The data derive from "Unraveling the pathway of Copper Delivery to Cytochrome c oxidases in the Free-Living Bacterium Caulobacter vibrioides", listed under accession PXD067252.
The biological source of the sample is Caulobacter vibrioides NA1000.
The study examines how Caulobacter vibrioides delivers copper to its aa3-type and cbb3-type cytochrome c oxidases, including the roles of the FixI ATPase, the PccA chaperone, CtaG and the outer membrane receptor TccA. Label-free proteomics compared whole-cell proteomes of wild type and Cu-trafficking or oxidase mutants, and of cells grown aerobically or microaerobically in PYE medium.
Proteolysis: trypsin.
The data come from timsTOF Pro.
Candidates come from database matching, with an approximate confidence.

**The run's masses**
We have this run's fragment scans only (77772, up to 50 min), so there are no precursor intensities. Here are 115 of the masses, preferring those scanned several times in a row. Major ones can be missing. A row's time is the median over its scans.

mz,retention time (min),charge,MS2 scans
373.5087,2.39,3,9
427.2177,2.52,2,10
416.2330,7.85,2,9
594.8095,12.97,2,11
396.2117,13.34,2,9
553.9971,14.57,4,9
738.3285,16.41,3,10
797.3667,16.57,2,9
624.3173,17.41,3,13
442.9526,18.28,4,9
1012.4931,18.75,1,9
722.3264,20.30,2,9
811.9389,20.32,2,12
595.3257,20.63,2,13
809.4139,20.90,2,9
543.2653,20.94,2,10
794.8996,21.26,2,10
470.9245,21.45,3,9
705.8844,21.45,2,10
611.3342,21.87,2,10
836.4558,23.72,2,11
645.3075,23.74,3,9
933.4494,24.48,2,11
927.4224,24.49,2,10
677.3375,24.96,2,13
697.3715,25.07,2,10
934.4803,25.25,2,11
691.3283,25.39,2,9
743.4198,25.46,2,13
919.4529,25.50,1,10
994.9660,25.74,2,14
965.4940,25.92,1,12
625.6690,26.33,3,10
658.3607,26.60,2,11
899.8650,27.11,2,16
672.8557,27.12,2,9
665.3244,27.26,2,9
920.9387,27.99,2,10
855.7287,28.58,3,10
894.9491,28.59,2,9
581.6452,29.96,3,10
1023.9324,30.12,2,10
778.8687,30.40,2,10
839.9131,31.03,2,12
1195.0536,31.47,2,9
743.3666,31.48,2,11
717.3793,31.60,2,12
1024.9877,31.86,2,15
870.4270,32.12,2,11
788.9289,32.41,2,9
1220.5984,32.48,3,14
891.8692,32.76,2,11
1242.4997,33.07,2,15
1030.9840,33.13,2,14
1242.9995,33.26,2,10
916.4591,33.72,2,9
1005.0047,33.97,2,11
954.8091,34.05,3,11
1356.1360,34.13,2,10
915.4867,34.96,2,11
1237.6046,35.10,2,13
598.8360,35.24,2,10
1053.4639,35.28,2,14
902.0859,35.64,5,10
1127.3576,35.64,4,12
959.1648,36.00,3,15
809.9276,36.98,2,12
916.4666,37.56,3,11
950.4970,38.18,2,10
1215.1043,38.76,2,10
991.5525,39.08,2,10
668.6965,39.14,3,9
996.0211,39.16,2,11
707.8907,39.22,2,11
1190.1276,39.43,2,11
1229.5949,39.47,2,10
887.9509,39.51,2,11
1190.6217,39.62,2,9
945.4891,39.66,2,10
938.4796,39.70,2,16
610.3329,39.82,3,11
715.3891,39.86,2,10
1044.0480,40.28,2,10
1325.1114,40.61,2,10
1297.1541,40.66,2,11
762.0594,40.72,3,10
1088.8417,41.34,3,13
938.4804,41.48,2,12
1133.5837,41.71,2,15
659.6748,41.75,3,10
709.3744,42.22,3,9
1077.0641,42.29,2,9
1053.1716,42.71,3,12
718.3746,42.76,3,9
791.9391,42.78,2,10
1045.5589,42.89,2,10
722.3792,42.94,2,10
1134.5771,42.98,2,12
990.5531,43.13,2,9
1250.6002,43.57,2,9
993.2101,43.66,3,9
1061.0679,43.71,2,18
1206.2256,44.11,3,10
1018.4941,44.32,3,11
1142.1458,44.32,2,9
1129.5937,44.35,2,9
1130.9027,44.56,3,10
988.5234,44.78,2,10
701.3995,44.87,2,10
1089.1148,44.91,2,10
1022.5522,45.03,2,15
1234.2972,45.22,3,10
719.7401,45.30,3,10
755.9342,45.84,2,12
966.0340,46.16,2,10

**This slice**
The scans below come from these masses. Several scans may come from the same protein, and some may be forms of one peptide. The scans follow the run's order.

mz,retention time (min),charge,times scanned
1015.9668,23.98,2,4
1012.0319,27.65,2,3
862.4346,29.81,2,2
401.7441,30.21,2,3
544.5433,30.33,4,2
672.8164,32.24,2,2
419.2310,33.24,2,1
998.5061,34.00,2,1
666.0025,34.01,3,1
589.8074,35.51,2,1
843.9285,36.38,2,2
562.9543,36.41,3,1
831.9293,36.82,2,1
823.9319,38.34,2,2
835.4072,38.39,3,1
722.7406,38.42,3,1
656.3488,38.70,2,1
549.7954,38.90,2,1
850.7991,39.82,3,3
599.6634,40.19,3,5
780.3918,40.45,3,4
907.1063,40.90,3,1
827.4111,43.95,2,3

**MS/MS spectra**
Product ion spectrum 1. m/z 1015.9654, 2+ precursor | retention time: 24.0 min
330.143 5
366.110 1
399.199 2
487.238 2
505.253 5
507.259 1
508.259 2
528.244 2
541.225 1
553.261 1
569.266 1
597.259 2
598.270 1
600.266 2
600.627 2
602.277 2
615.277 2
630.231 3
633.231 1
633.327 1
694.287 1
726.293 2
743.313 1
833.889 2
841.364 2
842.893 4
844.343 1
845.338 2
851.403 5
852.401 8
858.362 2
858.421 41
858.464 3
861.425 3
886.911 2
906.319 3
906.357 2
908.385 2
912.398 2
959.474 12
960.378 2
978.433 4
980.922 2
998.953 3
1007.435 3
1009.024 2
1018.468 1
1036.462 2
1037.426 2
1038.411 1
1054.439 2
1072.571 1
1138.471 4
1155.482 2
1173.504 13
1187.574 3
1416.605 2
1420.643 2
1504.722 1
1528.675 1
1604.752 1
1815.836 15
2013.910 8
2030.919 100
Annotated peaks: 330.143 is b3, 505.253 is y4, 528.244 is b5, 597.259 is b6-18, 615.277 is b6, 842.893 is y15-17^2, 844.343 is b8, 851.403 is y15^2, 858.421 is y7, 959.474 is y8, 1007.435 is p-17^2, 1054.439 is b10-18, 1072.571 is y9, 1155.482 is b11-18, 1173.504 is b11, 1187.574 is y10, 1604.752 is y14, 1815.836 is y16, 2030.919 is p
Matches:
* SQNPTSNDDLTPQQQMAR, 0.99

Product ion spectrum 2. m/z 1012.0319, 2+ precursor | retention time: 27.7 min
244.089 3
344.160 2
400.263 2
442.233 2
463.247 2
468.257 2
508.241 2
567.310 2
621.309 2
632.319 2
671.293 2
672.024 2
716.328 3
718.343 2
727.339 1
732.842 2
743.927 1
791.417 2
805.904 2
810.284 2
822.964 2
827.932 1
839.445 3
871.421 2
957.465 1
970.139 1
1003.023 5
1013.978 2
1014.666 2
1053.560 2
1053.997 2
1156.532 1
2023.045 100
Annotated peaks: 400.263 is y3, 442.233 is b4, 791.417 is y15^2, 871.421 is b9, 1003.023 is p-18^2, 1053.560 is y9, 1156.532 is b12, 2023.045 is p
Matches:
* VNEVEGSGVVGEQPELKPR, 0.90

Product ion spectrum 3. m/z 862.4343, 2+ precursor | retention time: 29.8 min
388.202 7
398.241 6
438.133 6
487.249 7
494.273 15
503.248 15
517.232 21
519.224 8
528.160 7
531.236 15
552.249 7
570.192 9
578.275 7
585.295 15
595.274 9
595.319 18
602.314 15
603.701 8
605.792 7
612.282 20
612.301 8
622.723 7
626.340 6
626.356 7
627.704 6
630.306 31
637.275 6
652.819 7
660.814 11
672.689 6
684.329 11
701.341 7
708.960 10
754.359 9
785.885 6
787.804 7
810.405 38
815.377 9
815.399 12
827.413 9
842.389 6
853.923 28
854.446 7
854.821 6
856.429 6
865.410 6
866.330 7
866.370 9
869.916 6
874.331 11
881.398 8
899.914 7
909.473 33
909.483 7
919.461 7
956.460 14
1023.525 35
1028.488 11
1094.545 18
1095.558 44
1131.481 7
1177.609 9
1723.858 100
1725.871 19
Annotated peaks: 398.241 is int(IANV), 494.273 is y4, 517.232 is b5, 595.319 is y5, 602.314 is a6, 612.301 is b6-18, 630.306 is b6, 684.329 is b7-17, 701.341 is b7, 810.405 is y7, 815.399 is b8, 853.923 is p-17^2, 909.483 is y8, 1023.525 is y9, 1028.488 is b10, 1094.545 is y10, 1723.858 is p
Matches:
* VTSDNIANVNTTGYVR, 0.99

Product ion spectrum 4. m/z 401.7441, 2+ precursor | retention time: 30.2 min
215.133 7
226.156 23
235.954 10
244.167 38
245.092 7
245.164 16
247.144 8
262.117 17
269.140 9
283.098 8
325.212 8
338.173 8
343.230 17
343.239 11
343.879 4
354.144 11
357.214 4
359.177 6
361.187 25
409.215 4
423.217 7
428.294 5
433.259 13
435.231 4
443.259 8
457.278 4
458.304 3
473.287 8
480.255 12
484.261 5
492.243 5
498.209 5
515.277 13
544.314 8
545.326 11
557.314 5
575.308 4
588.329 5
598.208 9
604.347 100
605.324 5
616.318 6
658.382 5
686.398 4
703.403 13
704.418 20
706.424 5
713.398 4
Annotated peaks: 226.156 is y2-18, 244.167 is y2, 343.230 is y3, 361.187 is int(VFN), 457.278 is y4, 604.347 is y5, 686.398 is y6-17, 703.403 is y6
Matches:
* VVFNVPK, 0.99

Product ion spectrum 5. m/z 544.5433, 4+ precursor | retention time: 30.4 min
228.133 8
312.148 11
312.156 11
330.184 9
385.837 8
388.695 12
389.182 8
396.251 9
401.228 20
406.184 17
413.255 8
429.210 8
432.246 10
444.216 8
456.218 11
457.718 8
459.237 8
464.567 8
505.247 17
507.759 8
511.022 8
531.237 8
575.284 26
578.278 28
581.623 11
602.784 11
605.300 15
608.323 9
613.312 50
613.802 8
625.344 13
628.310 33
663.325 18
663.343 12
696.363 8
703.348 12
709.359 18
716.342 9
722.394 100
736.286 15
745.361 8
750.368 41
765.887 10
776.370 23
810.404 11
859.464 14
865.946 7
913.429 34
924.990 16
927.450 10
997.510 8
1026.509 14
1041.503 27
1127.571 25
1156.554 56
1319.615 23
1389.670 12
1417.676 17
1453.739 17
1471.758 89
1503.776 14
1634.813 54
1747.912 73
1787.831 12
Annotated peaks: 228.133 is b2, 312.156 is b3-17, 401.228 is int(PFR), 406.184 is int(PGHN), 608.323 is y6-17, 613.312 is int(PFRPD), 625.344 is y6, 722.394 is y7, 750.368 is int(PFRPDH), 859.464 is y8, 865.946 is y15-17^2, 1453.739 is b12, 1471.758 is y13, 1634.813 is y14, 1747.912 is y15
Matches:
* VQTVLYPFRPDHPGHNVAK, 0.90

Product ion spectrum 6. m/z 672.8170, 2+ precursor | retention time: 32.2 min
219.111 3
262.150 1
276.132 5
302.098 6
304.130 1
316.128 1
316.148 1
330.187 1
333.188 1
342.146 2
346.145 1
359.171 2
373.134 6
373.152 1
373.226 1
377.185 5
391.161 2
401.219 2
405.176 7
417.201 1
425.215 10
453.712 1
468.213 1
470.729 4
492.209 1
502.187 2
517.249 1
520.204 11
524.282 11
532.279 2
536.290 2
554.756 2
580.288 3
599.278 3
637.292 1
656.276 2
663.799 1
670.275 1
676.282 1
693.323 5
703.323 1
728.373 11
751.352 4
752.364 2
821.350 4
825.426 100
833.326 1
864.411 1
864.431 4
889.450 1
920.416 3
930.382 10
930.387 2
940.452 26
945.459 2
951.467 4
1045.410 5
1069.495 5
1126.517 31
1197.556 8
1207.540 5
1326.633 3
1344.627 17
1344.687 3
Annotated peaks: 219.111 is b2, 262.150 is y2, 276.132 is b3, 302.098 is int(GED), 373.134 is int(AGED), 377.185 is a4, 401.219 is int(PGFV), 405.176 is b4, 425.215 is y3, 470.729 is y8^2, 492.209 is a5, 520.204 is b5, 524.282 is y4, 554.756 is y10-18^2, 599.278 is y11^2, 728.373 is y6, 821.350 is b8, 825.426 is y7, 920.416 is b9, 940.452 is y8, 1069.495 is y9, 1126.517 is y10, 1197.556 is y11, 1344.627 is p
Matches:
* FAGEDPGFVYSR, 0.99

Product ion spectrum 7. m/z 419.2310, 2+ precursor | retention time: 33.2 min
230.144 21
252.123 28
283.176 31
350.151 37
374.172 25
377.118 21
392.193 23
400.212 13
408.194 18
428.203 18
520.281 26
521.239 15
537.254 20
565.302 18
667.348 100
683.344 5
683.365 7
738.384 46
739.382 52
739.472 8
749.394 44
Annotated peaks: 350.151 is int(AFM), 374.172 is int(MLE), 520.281 is y4, 521.239 is int(FMLE), 667.348 is y5, 738.384 is y6
Matches:
* VAFMLEK, 0.95

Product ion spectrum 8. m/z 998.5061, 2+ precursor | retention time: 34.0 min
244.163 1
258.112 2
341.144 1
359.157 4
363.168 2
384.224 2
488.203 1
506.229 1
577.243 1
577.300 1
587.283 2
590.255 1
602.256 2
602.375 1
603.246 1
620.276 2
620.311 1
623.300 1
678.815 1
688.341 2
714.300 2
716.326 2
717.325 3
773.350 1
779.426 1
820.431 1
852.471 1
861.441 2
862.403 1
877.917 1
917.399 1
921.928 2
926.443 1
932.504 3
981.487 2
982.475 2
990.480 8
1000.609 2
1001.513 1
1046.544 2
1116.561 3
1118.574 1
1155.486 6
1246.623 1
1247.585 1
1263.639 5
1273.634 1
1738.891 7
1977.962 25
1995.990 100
Annotated peaks: 244.163 is y2, 258.112 is b2, 341.144 is b3-18, 359.157 is b3, 506.229 is b4, 602.256 is b5-18, 603.246 is b5-17, 620.276 is b5, 716.326 is b6-17, 861.441 is y15-17^2, 862.403 is b7-18, 1116.561 is y10, 1246.623 is y11-17, 1263.639 is y11, 1738.891 is y15, 1995.990 is p
Matches:
* QETFNLFANNNTTTRPK, 0.90

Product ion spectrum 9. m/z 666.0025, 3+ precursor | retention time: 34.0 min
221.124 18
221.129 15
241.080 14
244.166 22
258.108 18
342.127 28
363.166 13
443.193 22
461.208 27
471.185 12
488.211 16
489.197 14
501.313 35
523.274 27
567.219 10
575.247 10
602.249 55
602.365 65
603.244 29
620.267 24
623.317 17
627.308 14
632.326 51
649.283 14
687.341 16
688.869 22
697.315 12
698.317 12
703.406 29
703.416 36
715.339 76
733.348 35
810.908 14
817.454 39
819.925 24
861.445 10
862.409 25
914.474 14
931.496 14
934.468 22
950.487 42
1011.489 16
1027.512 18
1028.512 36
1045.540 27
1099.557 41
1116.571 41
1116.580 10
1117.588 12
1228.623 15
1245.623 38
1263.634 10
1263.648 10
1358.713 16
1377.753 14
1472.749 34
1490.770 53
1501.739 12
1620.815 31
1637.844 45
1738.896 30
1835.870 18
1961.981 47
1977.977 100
The same neutral mass as scan 8, at another charge and at about the same time. The peaks in common include that scan's b2, b5, y2, y10, y11 and y15.
Annotated peaks: 241.080 is b2-17, 244.166 is y2, 258.108 is b2, 342.127 is b3-17, 363.166 is int(TFN), 488.211 is b4-18, 489.197 is b4-17, 501.313 is y4, 523.274 is y9^2, 602.365 is y5, 603.244 is b5-17, 620.267 is b5, 623.317 is y11-18^2, 632.326 is y11^2, 688.869 is y12^2, 703.406 is y6, 715.339 is b6-18, 733.348 is b6, 810.908 is y14-17^2, 817.454 is y7, 861.445 is y15-17^2, 862.409 is b7-18, 914.474 is y8-17, 931.496 is y8, 934.468 is y16^2, 1028.512 is y9-17, 1045.540 is y9, 1099.557 is y10-17, 1116.580 is y10, 1117.588 is y10 13C, 1245.623 is y11-18, 1263.648 is y11, 1358.713 is y12-18, 1472.749 is y13-18, 1490.770 is y13, 1620.815 is y14-17, 1637.844 is y14, 1738.896 is y15
Matches:
* QETFNLFANNNTTTRPK, 0.99

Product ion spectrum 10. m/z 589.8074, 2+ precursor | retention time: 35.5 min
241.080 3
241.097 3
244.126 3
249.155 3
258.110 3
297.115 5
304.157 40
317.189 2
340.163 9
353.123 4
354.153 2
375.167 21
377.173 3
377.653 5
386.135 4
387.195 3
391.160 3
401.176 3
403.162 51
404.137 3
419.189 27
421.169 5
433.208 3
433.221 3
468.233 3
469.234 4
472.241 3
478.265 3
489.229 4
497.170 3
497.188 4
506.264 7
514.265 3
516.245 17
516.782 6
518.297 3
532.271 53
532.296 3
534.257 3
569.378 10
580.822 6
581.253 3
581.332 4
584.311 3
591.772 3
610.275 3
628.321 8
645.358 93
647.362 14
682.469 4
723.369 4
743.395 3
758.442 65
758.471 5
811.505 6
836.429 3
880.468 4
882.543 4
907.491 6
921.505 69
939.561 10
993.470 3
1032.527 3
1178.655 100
Annotated peaks: 241.080 is b2-17, 258.110 is b2, 401.176 is y3-18, 403.162 is b3-18, 419.189 is y3, 421.169 is b3, 506.264 is a4, 514.265 is y4-18, 516.245 is b4-18, 518.297 is int(QYLL), 532.271 is y4, 534.257 is b4, 645.358 is y5, 743.395 is b6-17, 758.442 is y6, 921.505 is y7
Matches:
* EQYLLLDER, 0.99

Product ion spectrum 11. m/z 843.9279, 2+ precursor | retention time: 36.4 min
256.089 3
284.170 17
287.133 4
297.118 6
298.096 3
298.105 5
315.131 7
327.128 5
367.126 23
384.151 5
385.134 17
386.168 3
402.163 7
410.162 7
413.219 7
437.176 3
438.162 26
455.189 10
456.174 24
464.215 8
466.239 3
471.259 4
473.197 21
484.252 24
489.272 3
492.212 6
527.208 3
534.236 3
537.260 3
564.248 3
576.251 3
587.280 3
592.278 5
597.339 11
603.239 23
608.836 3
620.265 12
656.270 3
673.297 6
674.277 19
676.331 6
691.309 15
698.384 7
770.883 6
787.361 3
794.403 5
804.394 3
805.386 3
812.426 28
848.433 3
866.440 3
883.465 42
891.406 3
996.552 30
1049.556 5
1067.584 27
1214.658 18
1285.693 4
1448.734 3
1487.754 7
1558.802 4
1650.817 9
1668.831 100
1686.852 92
Annotated peaks: 284.170 is y2, 287.133 is a3, 297.118 is b3-18, 298.105 is b3-17, 315.131 is b3, 384.151 is b4-18, 385.134 is b4-17, 402.163 is b4, 413.219 is y3, 455.189 is b5-18, 456.174 is b5-17, 466.239 is y4-18, 473.197 is b5, 484.252 is y4, 592.278 is a6, 597.339 is y5, 603.239 is b6-17, 620.265 is b6, 673.297 is b7-18, 674.277 is b7-17, 691.309 is b7, 698.384 is y6, 770.883 is b15^2, 787.361 is b8-17, 804.394 is b8, 812.426 is y7, 866.440 is y8-17, 883.465 is y8, 996.552 is y9, 1067.584 is y10, 1214.658 is y11, 1285.693 is y12, 1487.754 is y14, 1558.802 is y15, 1686.852 is p
Matches:
* QADSAFALANTIAEHK, 0.99

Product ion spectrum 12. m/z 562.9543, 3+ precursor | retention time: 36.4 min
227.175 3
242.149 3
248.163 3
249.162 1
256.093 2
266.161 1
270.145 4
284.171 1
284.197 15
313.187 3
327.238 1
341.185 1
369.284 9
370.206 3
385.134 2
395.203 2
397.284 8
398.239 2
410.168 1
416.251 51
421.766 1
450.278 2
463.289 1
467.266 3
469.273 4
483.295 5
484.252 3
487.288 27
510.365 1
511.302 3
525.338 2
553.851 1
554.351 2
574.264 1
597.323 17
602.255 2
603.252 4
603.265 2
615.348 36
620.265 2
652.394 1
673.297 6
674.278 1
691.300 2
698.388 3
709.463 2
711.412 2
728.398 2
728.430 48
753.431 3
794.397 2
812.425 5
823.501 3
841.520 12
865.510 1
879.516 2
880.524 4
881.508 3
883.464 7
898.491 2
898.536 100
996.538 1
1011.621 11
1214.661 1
Same neutral mass as scan 11, in a different charge state and at about the same time. Recurring here: that scan's b7, y2, y4, y6, y7, y8, y9 and y11.
Annotated peaks: 266.161 is y2-18, 284.171 is y2, 341.185 is y6-17^2, 385.134 is b4-17, 395.203 is y3-18, 484.252 is y4, 602.255 is b6-18, 603.252 is b6-17, 620.265 is b6, 673.297 is b7-18, 674.278 is b7-17, 691.300 is b7, 698.388 is y6, 812.425 is y7, 883.464 is y8, 996.538 is y9, 1214.661 is y11
Matches:
* QADSAFALANTIAEHK, 0.90
Looks chimeric with: LIGLIQAPATK/2 at m/z 562.86, with 227.175 is b2, 248.163 is y2, 284.197 is b3, 416.251 is y4, 487.288 is y5, 510.365 is b5, 615.348 is y6, 709.463 is b7, 728.430 is y7, 898.536 is y9, 1011.621 is y10

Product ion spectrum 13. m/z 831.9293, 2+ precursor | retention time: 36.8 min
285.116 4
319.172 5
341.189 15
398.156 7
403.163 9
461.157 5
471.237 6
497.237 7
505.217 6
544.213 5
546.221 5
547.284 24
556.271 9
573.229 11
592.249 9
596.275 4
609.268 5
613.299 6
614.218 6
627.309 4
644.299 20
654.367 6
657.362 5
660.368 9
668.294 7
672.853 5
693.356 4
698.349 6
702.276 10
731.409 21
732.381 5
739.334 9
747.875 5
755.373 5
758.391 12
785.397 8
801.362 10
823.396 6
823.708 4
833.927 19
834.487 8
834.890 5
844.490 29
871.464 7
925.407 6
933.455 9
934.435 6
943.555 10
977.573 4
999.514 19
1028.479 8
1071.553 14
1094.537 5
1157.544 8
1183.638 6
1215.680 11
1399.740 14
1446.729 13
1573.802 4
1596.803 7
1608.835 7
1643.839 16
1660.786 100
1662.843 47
Annotated peaks: 319.172 is y3, 505.217 is b5, 544.213 is b6-18, 547.284 is y5, 660.368 is y6, 731.409 is y7, 732.381 is y15^2, 755.373 is b9-64, 801.362 is b9-18, 844.490 is y8, 943.555 is y9, 1215.680 is y13, 1446.729 is y15-17, 1573.802 is y16-18, 1662.843 is p
Matches:
* AQM(+15.99)TGGGTVIALDLGSR, 0.99

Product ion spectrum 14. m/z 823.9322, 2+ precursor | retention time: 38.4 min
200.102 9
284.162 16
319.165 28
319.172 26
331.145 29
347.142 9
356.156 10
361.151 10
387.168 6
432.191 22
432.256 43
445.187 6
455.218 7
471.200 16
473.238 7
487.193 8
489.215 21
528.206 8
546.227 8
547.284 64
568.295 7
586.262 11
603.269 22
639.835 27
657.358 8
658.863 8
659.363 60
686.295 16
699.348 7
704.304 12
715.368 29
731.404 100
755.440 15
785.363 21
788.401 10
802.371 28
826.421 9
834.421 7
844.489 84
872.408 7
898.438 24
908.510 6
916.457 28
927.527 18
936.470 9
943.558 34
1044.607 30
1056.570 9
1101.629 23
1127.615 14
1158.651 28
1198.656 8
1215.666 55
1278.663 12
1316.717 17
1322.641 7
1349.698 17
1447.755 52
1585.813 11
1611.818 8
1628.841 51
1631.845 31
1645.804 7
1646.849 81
Compared with scan 13, this peptide measures about 15.99 Da lighter. Shared peaks include that scan's y3, y5, y7, y8, y9 and y13. Shifted by that mass: scan 13's b5 to 489.215.
Annotated peaks: 200.102 is b2, 319.172 is y3, 331.145 is b3, 347.142 is int(MTGG), 361.151 is int(QMT), 432.191 is b4, 432.256 is y4, 471.200 is b5-18, 489.215 is b5, 547.284 is y5, 658.863 is y14^2, 686.295 is b8-18, 704.304 is b8, 731.404 is y7, 785.363 is b9-18, 844.489 is y8, 898.438 is b10-18, 916.457 is b10, 943.558 is y9, 1044.607 is y10, 1101.629 is y11, 1158.651 is y12, 1215.666 is y13, 1316.717 is y14, 1447.755 is y15, 1646.849 is p
Matches:
* AQMTGGGTVIALDLGSR, 0.99

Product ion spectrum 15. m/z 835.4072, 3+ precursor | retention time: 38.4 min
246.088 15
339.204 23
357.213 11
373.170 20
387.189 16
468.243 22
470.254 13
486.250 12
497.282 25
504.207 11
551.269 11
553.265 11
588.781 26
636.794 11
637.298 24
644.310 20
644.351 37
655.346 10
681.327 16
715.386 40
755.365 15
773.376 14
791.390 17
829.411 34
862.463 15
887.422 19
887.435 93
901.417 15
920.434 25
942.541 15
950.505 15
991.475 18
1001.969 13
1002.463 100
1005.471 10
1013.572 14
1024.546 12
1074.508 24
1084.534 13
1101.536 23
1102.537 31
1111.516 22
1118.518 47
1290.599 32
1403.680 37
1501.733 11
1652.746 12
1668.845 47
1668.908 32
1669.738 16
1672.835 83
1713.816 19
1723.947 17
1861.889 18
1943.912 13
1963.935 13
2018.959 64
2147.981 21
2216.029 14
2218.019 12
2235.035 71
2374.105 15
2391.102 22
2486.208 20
Annotated peaks: 339.204 is b4-18, 357.213 is b4, 373.170 is int(GVSE), 468.243 is b5-18, 486.250 is b5, 497.282 is y5, 551.269 is y11^2, 644.351 is y6, 715.386 is y7, 773.376 is b8-18, 791.390 is b8, 829.411 is p-18^3, 887.435 is y9, 920.434 is b9, 991.475 is b10, 1002.463 is y10, 1074.508 is y21^2, 1101.536 is y11, 1102.537 is y11 13C, 1290.599 is b13, 1403.680 is b14, 1713.816 is y17, 1943.912 is y19-18, 2018.959 is y20, 2147.981 is y21, 2218.019 is y22-17, 2235.035 is y22, 2374.105 is y24-17, 2391.102 is y24
Matches:
* LGVSEGTFEANANLVDGDAFGGHVK, 0.50
* IGVSEGTFEANANLVDGDAFGGHVK, 0.50
Mass alone cannot separate the I and L versions.

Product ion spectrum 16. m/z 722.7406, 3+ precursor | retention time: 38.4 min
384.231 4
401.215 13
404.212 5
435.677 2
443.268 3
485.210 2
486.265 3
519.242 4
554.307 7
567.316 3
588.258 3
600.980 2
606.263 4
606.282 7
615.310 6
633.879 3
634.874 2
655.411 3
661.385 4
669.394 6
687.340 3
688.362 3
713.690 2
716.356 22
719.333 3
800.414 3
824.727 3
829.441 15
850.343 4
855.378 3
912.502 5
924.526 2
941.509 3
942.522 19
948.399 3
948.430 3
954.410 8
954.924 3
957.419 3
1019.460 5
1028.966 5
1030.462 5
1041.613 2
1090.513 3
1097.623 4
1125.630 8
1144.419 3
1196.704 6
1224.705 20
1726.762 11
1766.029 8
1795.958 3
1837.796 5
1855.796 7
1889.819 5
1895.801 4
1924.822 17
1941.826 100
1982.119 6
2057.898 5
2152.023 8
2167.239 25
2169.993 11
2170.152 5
Annotated peaks: 401.215 is y3, 554.307 is b11-18^2, 615.310 is y5, 669.394 is b13^2, 716.356 is y6, 829.441 is y7, 912.502 is b9, 924.526 is y8-18, 942.522 is y8, 1041.613 is y9, 1125.630 is b11, 1196.704 is a12, 1224.705 is b12, 1766.029 is b17, 1982.119 is y18
Matches:
* ALGKDADKLNVVLITVDPER, 0.90

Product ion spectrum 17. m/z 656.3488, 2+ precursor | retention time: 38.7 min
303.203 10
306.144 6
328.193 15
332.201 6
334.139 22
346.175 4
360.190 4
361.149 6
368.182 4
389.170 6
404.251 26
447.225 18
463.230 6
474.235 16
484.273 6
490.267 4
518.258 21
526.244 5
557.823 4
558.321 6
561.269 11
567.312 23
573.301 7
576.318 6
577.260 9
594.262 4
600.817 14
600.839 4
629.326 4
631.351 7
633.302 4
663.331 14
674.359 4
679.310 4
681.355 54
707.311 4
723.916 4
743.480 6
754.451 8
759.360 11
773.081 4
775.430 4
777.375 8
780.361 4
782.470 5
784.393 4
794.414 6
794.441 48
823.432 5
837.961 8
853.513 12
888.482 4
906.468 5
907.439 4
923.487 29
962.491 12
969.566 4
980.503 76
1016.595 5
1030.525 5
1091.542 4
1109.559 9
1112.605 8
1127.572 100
Annotated peaks: 303.203 is y3, 332.201 is b3, 334.139 is int(FGE), 404.251 is y4, 447.225 is int(LFGE), 490.267 is a5, 518.258 is b5, 567.312 is y5, 631.351 is b6, 681.355 is y6, 794.441 is y7, 906.468 is y8-17, 923.487 is y8, 962.491 is y9-18, 980.503 is y9, 1091.542 is b10-17, 1109.559 is y10-18, 1127.572 is y10
Matches:
* ALFGELNYTVGK, 0.99

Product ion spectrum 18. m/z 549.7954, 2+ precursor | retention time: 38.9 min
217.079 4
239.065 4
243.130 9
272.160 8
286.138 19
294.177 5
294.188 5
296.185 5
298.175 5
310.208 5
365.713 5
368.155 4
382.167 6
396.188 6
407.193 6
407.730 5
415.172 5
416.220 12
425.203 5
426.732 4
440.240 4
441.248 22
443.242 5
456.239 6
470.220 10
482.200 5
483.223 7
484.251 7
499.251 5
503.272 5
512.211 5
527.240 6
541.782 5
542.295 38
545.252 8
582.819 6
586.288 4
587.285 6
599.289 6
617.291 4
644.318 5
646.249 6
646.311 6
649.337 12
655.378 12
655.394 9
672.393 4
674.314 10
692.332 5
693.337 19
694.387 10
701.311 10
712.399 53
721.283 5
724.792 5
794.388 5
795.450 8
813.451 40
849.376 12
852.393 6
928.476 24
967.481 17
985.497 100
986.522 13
Annotated peaks: 217.079 is int(DT), 272.160 is int(TGL), 286.138 is b3, 294.177 is y2, 396.188 is int(TFF), 441.248 is y3, 484.251 is y9-18^2, 542.295 is y4, 655.378 is y5, 694.387 is y6-18, 712.399 is y6, 813.451 is y7, 928.476 is y8, 967.481 is y9-18, 985.497 is y9
Matches:
* IGDTGLTFFK, 0.99

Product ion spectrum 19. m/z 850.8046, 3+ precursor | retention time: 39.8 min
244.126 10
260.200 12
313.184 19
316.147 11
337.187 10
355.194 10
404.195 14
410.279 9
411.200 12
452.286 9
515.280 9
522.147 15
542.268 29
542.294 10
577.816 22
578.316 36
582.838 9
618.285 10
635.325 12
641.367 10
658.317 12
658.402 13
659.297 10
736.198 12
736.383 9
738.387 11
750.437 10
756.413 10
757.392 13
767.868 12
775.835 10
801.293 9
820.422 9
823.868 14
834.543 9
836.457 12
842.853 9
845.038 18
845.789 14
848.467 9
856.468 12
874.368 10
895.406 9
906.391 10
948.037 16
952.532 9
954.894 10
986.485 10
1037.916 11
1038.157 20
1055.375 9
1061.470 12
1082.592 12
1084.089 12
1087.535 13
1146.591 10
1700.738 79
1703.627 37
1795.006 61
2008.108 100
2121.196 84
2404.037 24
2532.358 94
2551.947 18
Annotated peaks: 260.200 is y2, 577.816 is y10^2, 582.838 is b11-18^2, 635.325 is y11^2, 641.367 is b12^2, 738.387 is b7-18, 750.437 is y20^3, 848.467 is y15^2, 1795.006 is y16, 2008.108 is y18, 2121.196 is y19
Matches:
* DADKLNVVLITVDPERDTPAQLK, 0.90

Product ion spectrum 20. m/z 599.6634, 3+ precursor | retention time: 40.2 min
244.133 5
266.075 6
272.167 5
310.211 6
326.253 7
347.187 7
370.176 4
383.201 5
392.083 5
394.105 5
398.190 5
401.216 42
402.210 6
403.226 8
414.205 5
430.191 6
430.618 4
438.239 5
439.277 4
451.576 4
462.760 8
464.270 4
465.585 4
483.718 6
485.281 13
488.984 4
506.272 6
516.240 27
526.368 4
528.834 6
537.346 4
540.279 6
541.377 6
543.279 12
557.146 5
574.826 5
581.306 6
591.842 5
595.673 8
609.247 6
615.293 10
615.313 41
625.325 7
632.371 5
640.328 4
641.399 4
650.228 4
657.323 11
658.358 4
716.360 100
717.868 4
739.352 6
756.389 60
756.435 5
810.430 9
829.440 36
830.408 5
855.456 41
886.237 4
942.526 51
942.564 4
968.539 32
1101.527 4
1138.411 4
Compared with scan 16, the neutral mass is about 369.23 Da lighter. The peaks in common include that scan's y3, y5, y6, y7 and y8. Shifted by that mass: that scan's b9 to 543.279 (b5 here), b11 to 756.389 (b7 here), b12 to 855.456 (b8 here).
Annotated peaks: 383.201 is y3-18, 401.216 is y3, 430.191 is b4, 462.760 is y8-18^2, 516.240 is y4, 543.279 is b5, 591.842 is b11^2, 615.313 is y5, 632.371 is b12-18^2, 657.323 is b6, 716.360 is y6, 739.352 is b7-17, 756.389 is b7, 829.440 is y7, 855.456 is b8, 942.526 is y8, 968.539 is b9
Matches:
* DADKLNVVLITVDPER, 0.99

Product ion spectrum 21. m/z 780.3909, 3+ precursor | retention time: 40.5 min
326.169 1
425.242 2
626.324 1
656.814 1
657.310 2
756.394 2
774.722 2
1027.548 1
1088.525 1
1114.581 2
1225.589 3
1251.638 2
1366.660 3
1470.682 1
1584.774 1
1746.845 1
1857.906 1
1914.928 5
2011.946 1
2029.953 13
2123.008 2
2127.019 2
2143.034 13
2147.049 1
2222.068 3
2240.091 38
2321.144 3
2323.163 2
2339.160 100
Annotated peaks: 326.169 is int(PLD), 425.242 is b4, 626.324 is y11^2, 656.814 is b13^2, 657.310 is b13^2 13C, 756.394 is y6, 774.722 is p-17^3, 1027.548 is y9, 1088.525 is b11, 1114.581 is y10, 1225.589 is b12, 1251.638 is y11, 1366.660 is y12, 1470.682 is b15, 1746.845 is b17, 1857.906 is y17, 1914.928 is y18, 2011.946 is y19-18, 2029.953 is y19, 2143.034 is y20, 2222.068 is y21-18, 2240.091 is y21, 2339.160 is p
Matches:
* VPLDGGGYTIDHSSAIYLFDAK, 0.99

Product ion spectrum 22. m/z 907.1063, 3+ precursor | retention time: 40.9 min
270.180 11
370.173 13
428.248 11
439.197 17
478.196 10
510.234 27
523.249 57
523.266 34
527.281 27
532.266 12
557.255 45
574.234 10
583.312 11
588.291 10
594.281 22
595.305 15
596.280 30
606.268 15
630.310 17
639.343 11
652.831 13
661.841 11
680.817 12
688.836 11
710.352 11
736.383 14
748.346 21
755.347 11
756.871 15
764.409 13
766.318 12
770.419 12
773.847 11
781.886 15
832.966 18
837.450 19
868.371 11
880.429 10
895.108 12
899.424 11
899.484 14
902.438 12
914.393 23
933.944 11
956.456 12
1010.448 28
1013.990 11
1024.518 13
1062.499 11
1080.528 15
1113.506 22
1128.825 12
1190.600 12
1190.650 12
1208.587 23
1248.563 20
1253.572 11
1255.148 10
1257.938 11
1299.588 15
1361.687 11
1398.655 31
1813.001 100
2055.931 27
Annotated peaks: no ion series assigned
Matches: unassigned

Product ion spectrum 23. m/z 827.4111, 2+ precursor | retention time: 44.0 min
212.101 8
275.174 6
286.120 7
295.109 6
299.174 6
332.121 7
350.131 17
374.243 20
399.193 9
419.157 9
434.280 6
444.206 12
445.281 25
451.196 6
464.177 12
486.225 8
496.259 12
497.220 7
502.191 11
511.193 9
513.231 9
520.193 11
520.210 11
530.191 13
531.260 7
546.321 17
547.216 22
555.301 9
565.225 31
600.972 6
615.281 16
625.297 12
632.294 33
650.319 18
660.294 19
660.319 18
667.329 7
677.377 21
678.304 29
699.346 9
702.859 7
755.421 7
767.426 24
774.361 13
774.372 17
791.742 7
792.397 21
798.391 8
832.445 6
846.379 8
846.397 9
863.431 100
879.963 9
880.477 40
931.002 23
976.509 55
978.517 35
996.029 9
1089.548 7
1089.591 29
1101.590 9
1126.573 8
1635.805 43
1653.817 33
Annotated peaks: 299.174 is int(ANL), 332.121 is b3-18, 350.131 is b3, 374.243 is y3, 419.157 is int(ADMT), 444.206 is int(DNTL), 445.281 is y4, 464.177 is b4, 546.321 is y5, 547.216 is b5-18, 565.225 is b5, 660.294 is b6-18, 677.377 is y6, 678.304 is b6, 774.372 is b7-17, 792.397 is y7, 846.397 is y8-17, 863.431 is y8, 976.509 is y9, 1089.591 is y10, 1653.817 is p
Matches:
* FSDNTLLADMTANLK, 0.99

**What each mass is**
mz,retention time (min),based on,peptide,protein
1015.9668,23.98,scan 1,SQNPTSNDDLTPQQQMAR,ctaG
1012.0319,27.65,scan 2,VNEVEGSGVVGEQPELKPR,apaG
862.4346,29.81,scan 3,VTSDNIANVNTTGYVR,flaN
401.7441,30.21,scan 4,VVFNVPK,TonB-dependent receptor (A0A0H3CDQ6)
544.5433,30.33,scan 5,VQTVLYPFRPDHPGHNVAK,metZ
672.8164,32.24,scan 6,FAGEDPGFVYSR,metZ
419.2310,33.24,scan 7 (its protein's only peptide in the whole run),VAFMLEK,TetR-family transcriptional regulator (A0A0H3CBR6) (rests on one peptide)
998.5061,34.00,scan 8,QETFNLFANNNTTTRPK,TonB-dependent receptor (A0A0H3CDQ6)
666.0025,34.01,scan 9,QETFNLFANNNTTTRPK,TonB-dependent receptor (A0A0H3CDQ6)
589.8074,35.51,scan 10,EQYLLLDER,TonB-dependent receptor (A0A0H3CDQ6)
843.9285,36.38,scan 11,QADSAFALANTIAEHK,metZ
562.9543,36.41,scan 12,QADSAFALANTIAEHK,metZ
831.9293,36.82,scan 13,AQM(+15.99)TGGGTVIALDLGSR,metZ
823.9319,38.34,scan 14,AQMTGGGTVIALDLGSR,metZ
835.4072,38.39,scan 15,LGVSEGTFEANANLVDGDAFGGHVK (I or L uncertain),TonB-dependent receptor (A0A0H3CDQ6)
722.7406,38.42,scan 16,ALGKDADKLNVVLITVDPER,SCO1/SenC family protein (A0A0H3CC20)
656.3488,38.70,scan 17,ALFGELNYTVGK,TonB-dependent receptor (A0A0H3CDQ6)
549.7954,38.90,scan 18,IGDTGLTFFK,ctaG
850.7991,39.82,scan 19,DADKLNVVLITVDPERDTPAQLK,SCO1/SenC family protein (A0A0H3CC20)
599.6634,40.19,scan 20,DADKLNVVLITVDPER,SCO1/SenC family protein (A0A0H3CC20)
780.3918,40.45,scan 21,VPLDGGGYTIDHSSAIYLFDAK,SCO1/SenC family protein (A0A0H3CC20)
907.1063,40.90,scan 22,unassigned,-
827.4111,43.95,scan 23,FSDNTLLADMTANLK,TonB-dependent receptor (A0A0H3CDQ6)

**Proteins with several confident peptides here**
- Scans 1 and 18: 2 peptides of Cytochrome c oxidase assembly protein CtaG (ctaG, A0A0H3CBS6). These scans cover residues 2-19 and 100-109 of its 216 residues.
- Scans 4, 8, 9, 10, 15, 17 and 23: 6 peptides of TonB-dependent receptor (CCNA_03574, A0A0H3CDQ6). These scans cover residues 179-203, 281-297, 304-327, 459-470 and 607-613 of its 800 residues.
- Scans 5, 6, 11, 12, 13 and 14: 4 peptides of O-succinylhomoserine sulfhydrylase (metZ, A0A0H3C9I9). These scans cover residues 49-60, 267-282 and 284-319 of its 394 residues.
- Scans 16, 19, 20 and 21: 4 peptides of SCO1/SenC family protein (CCNA_03618, A0A0H3CC20). These scans cover residues 84-110 and 144-165 of its 190 residues.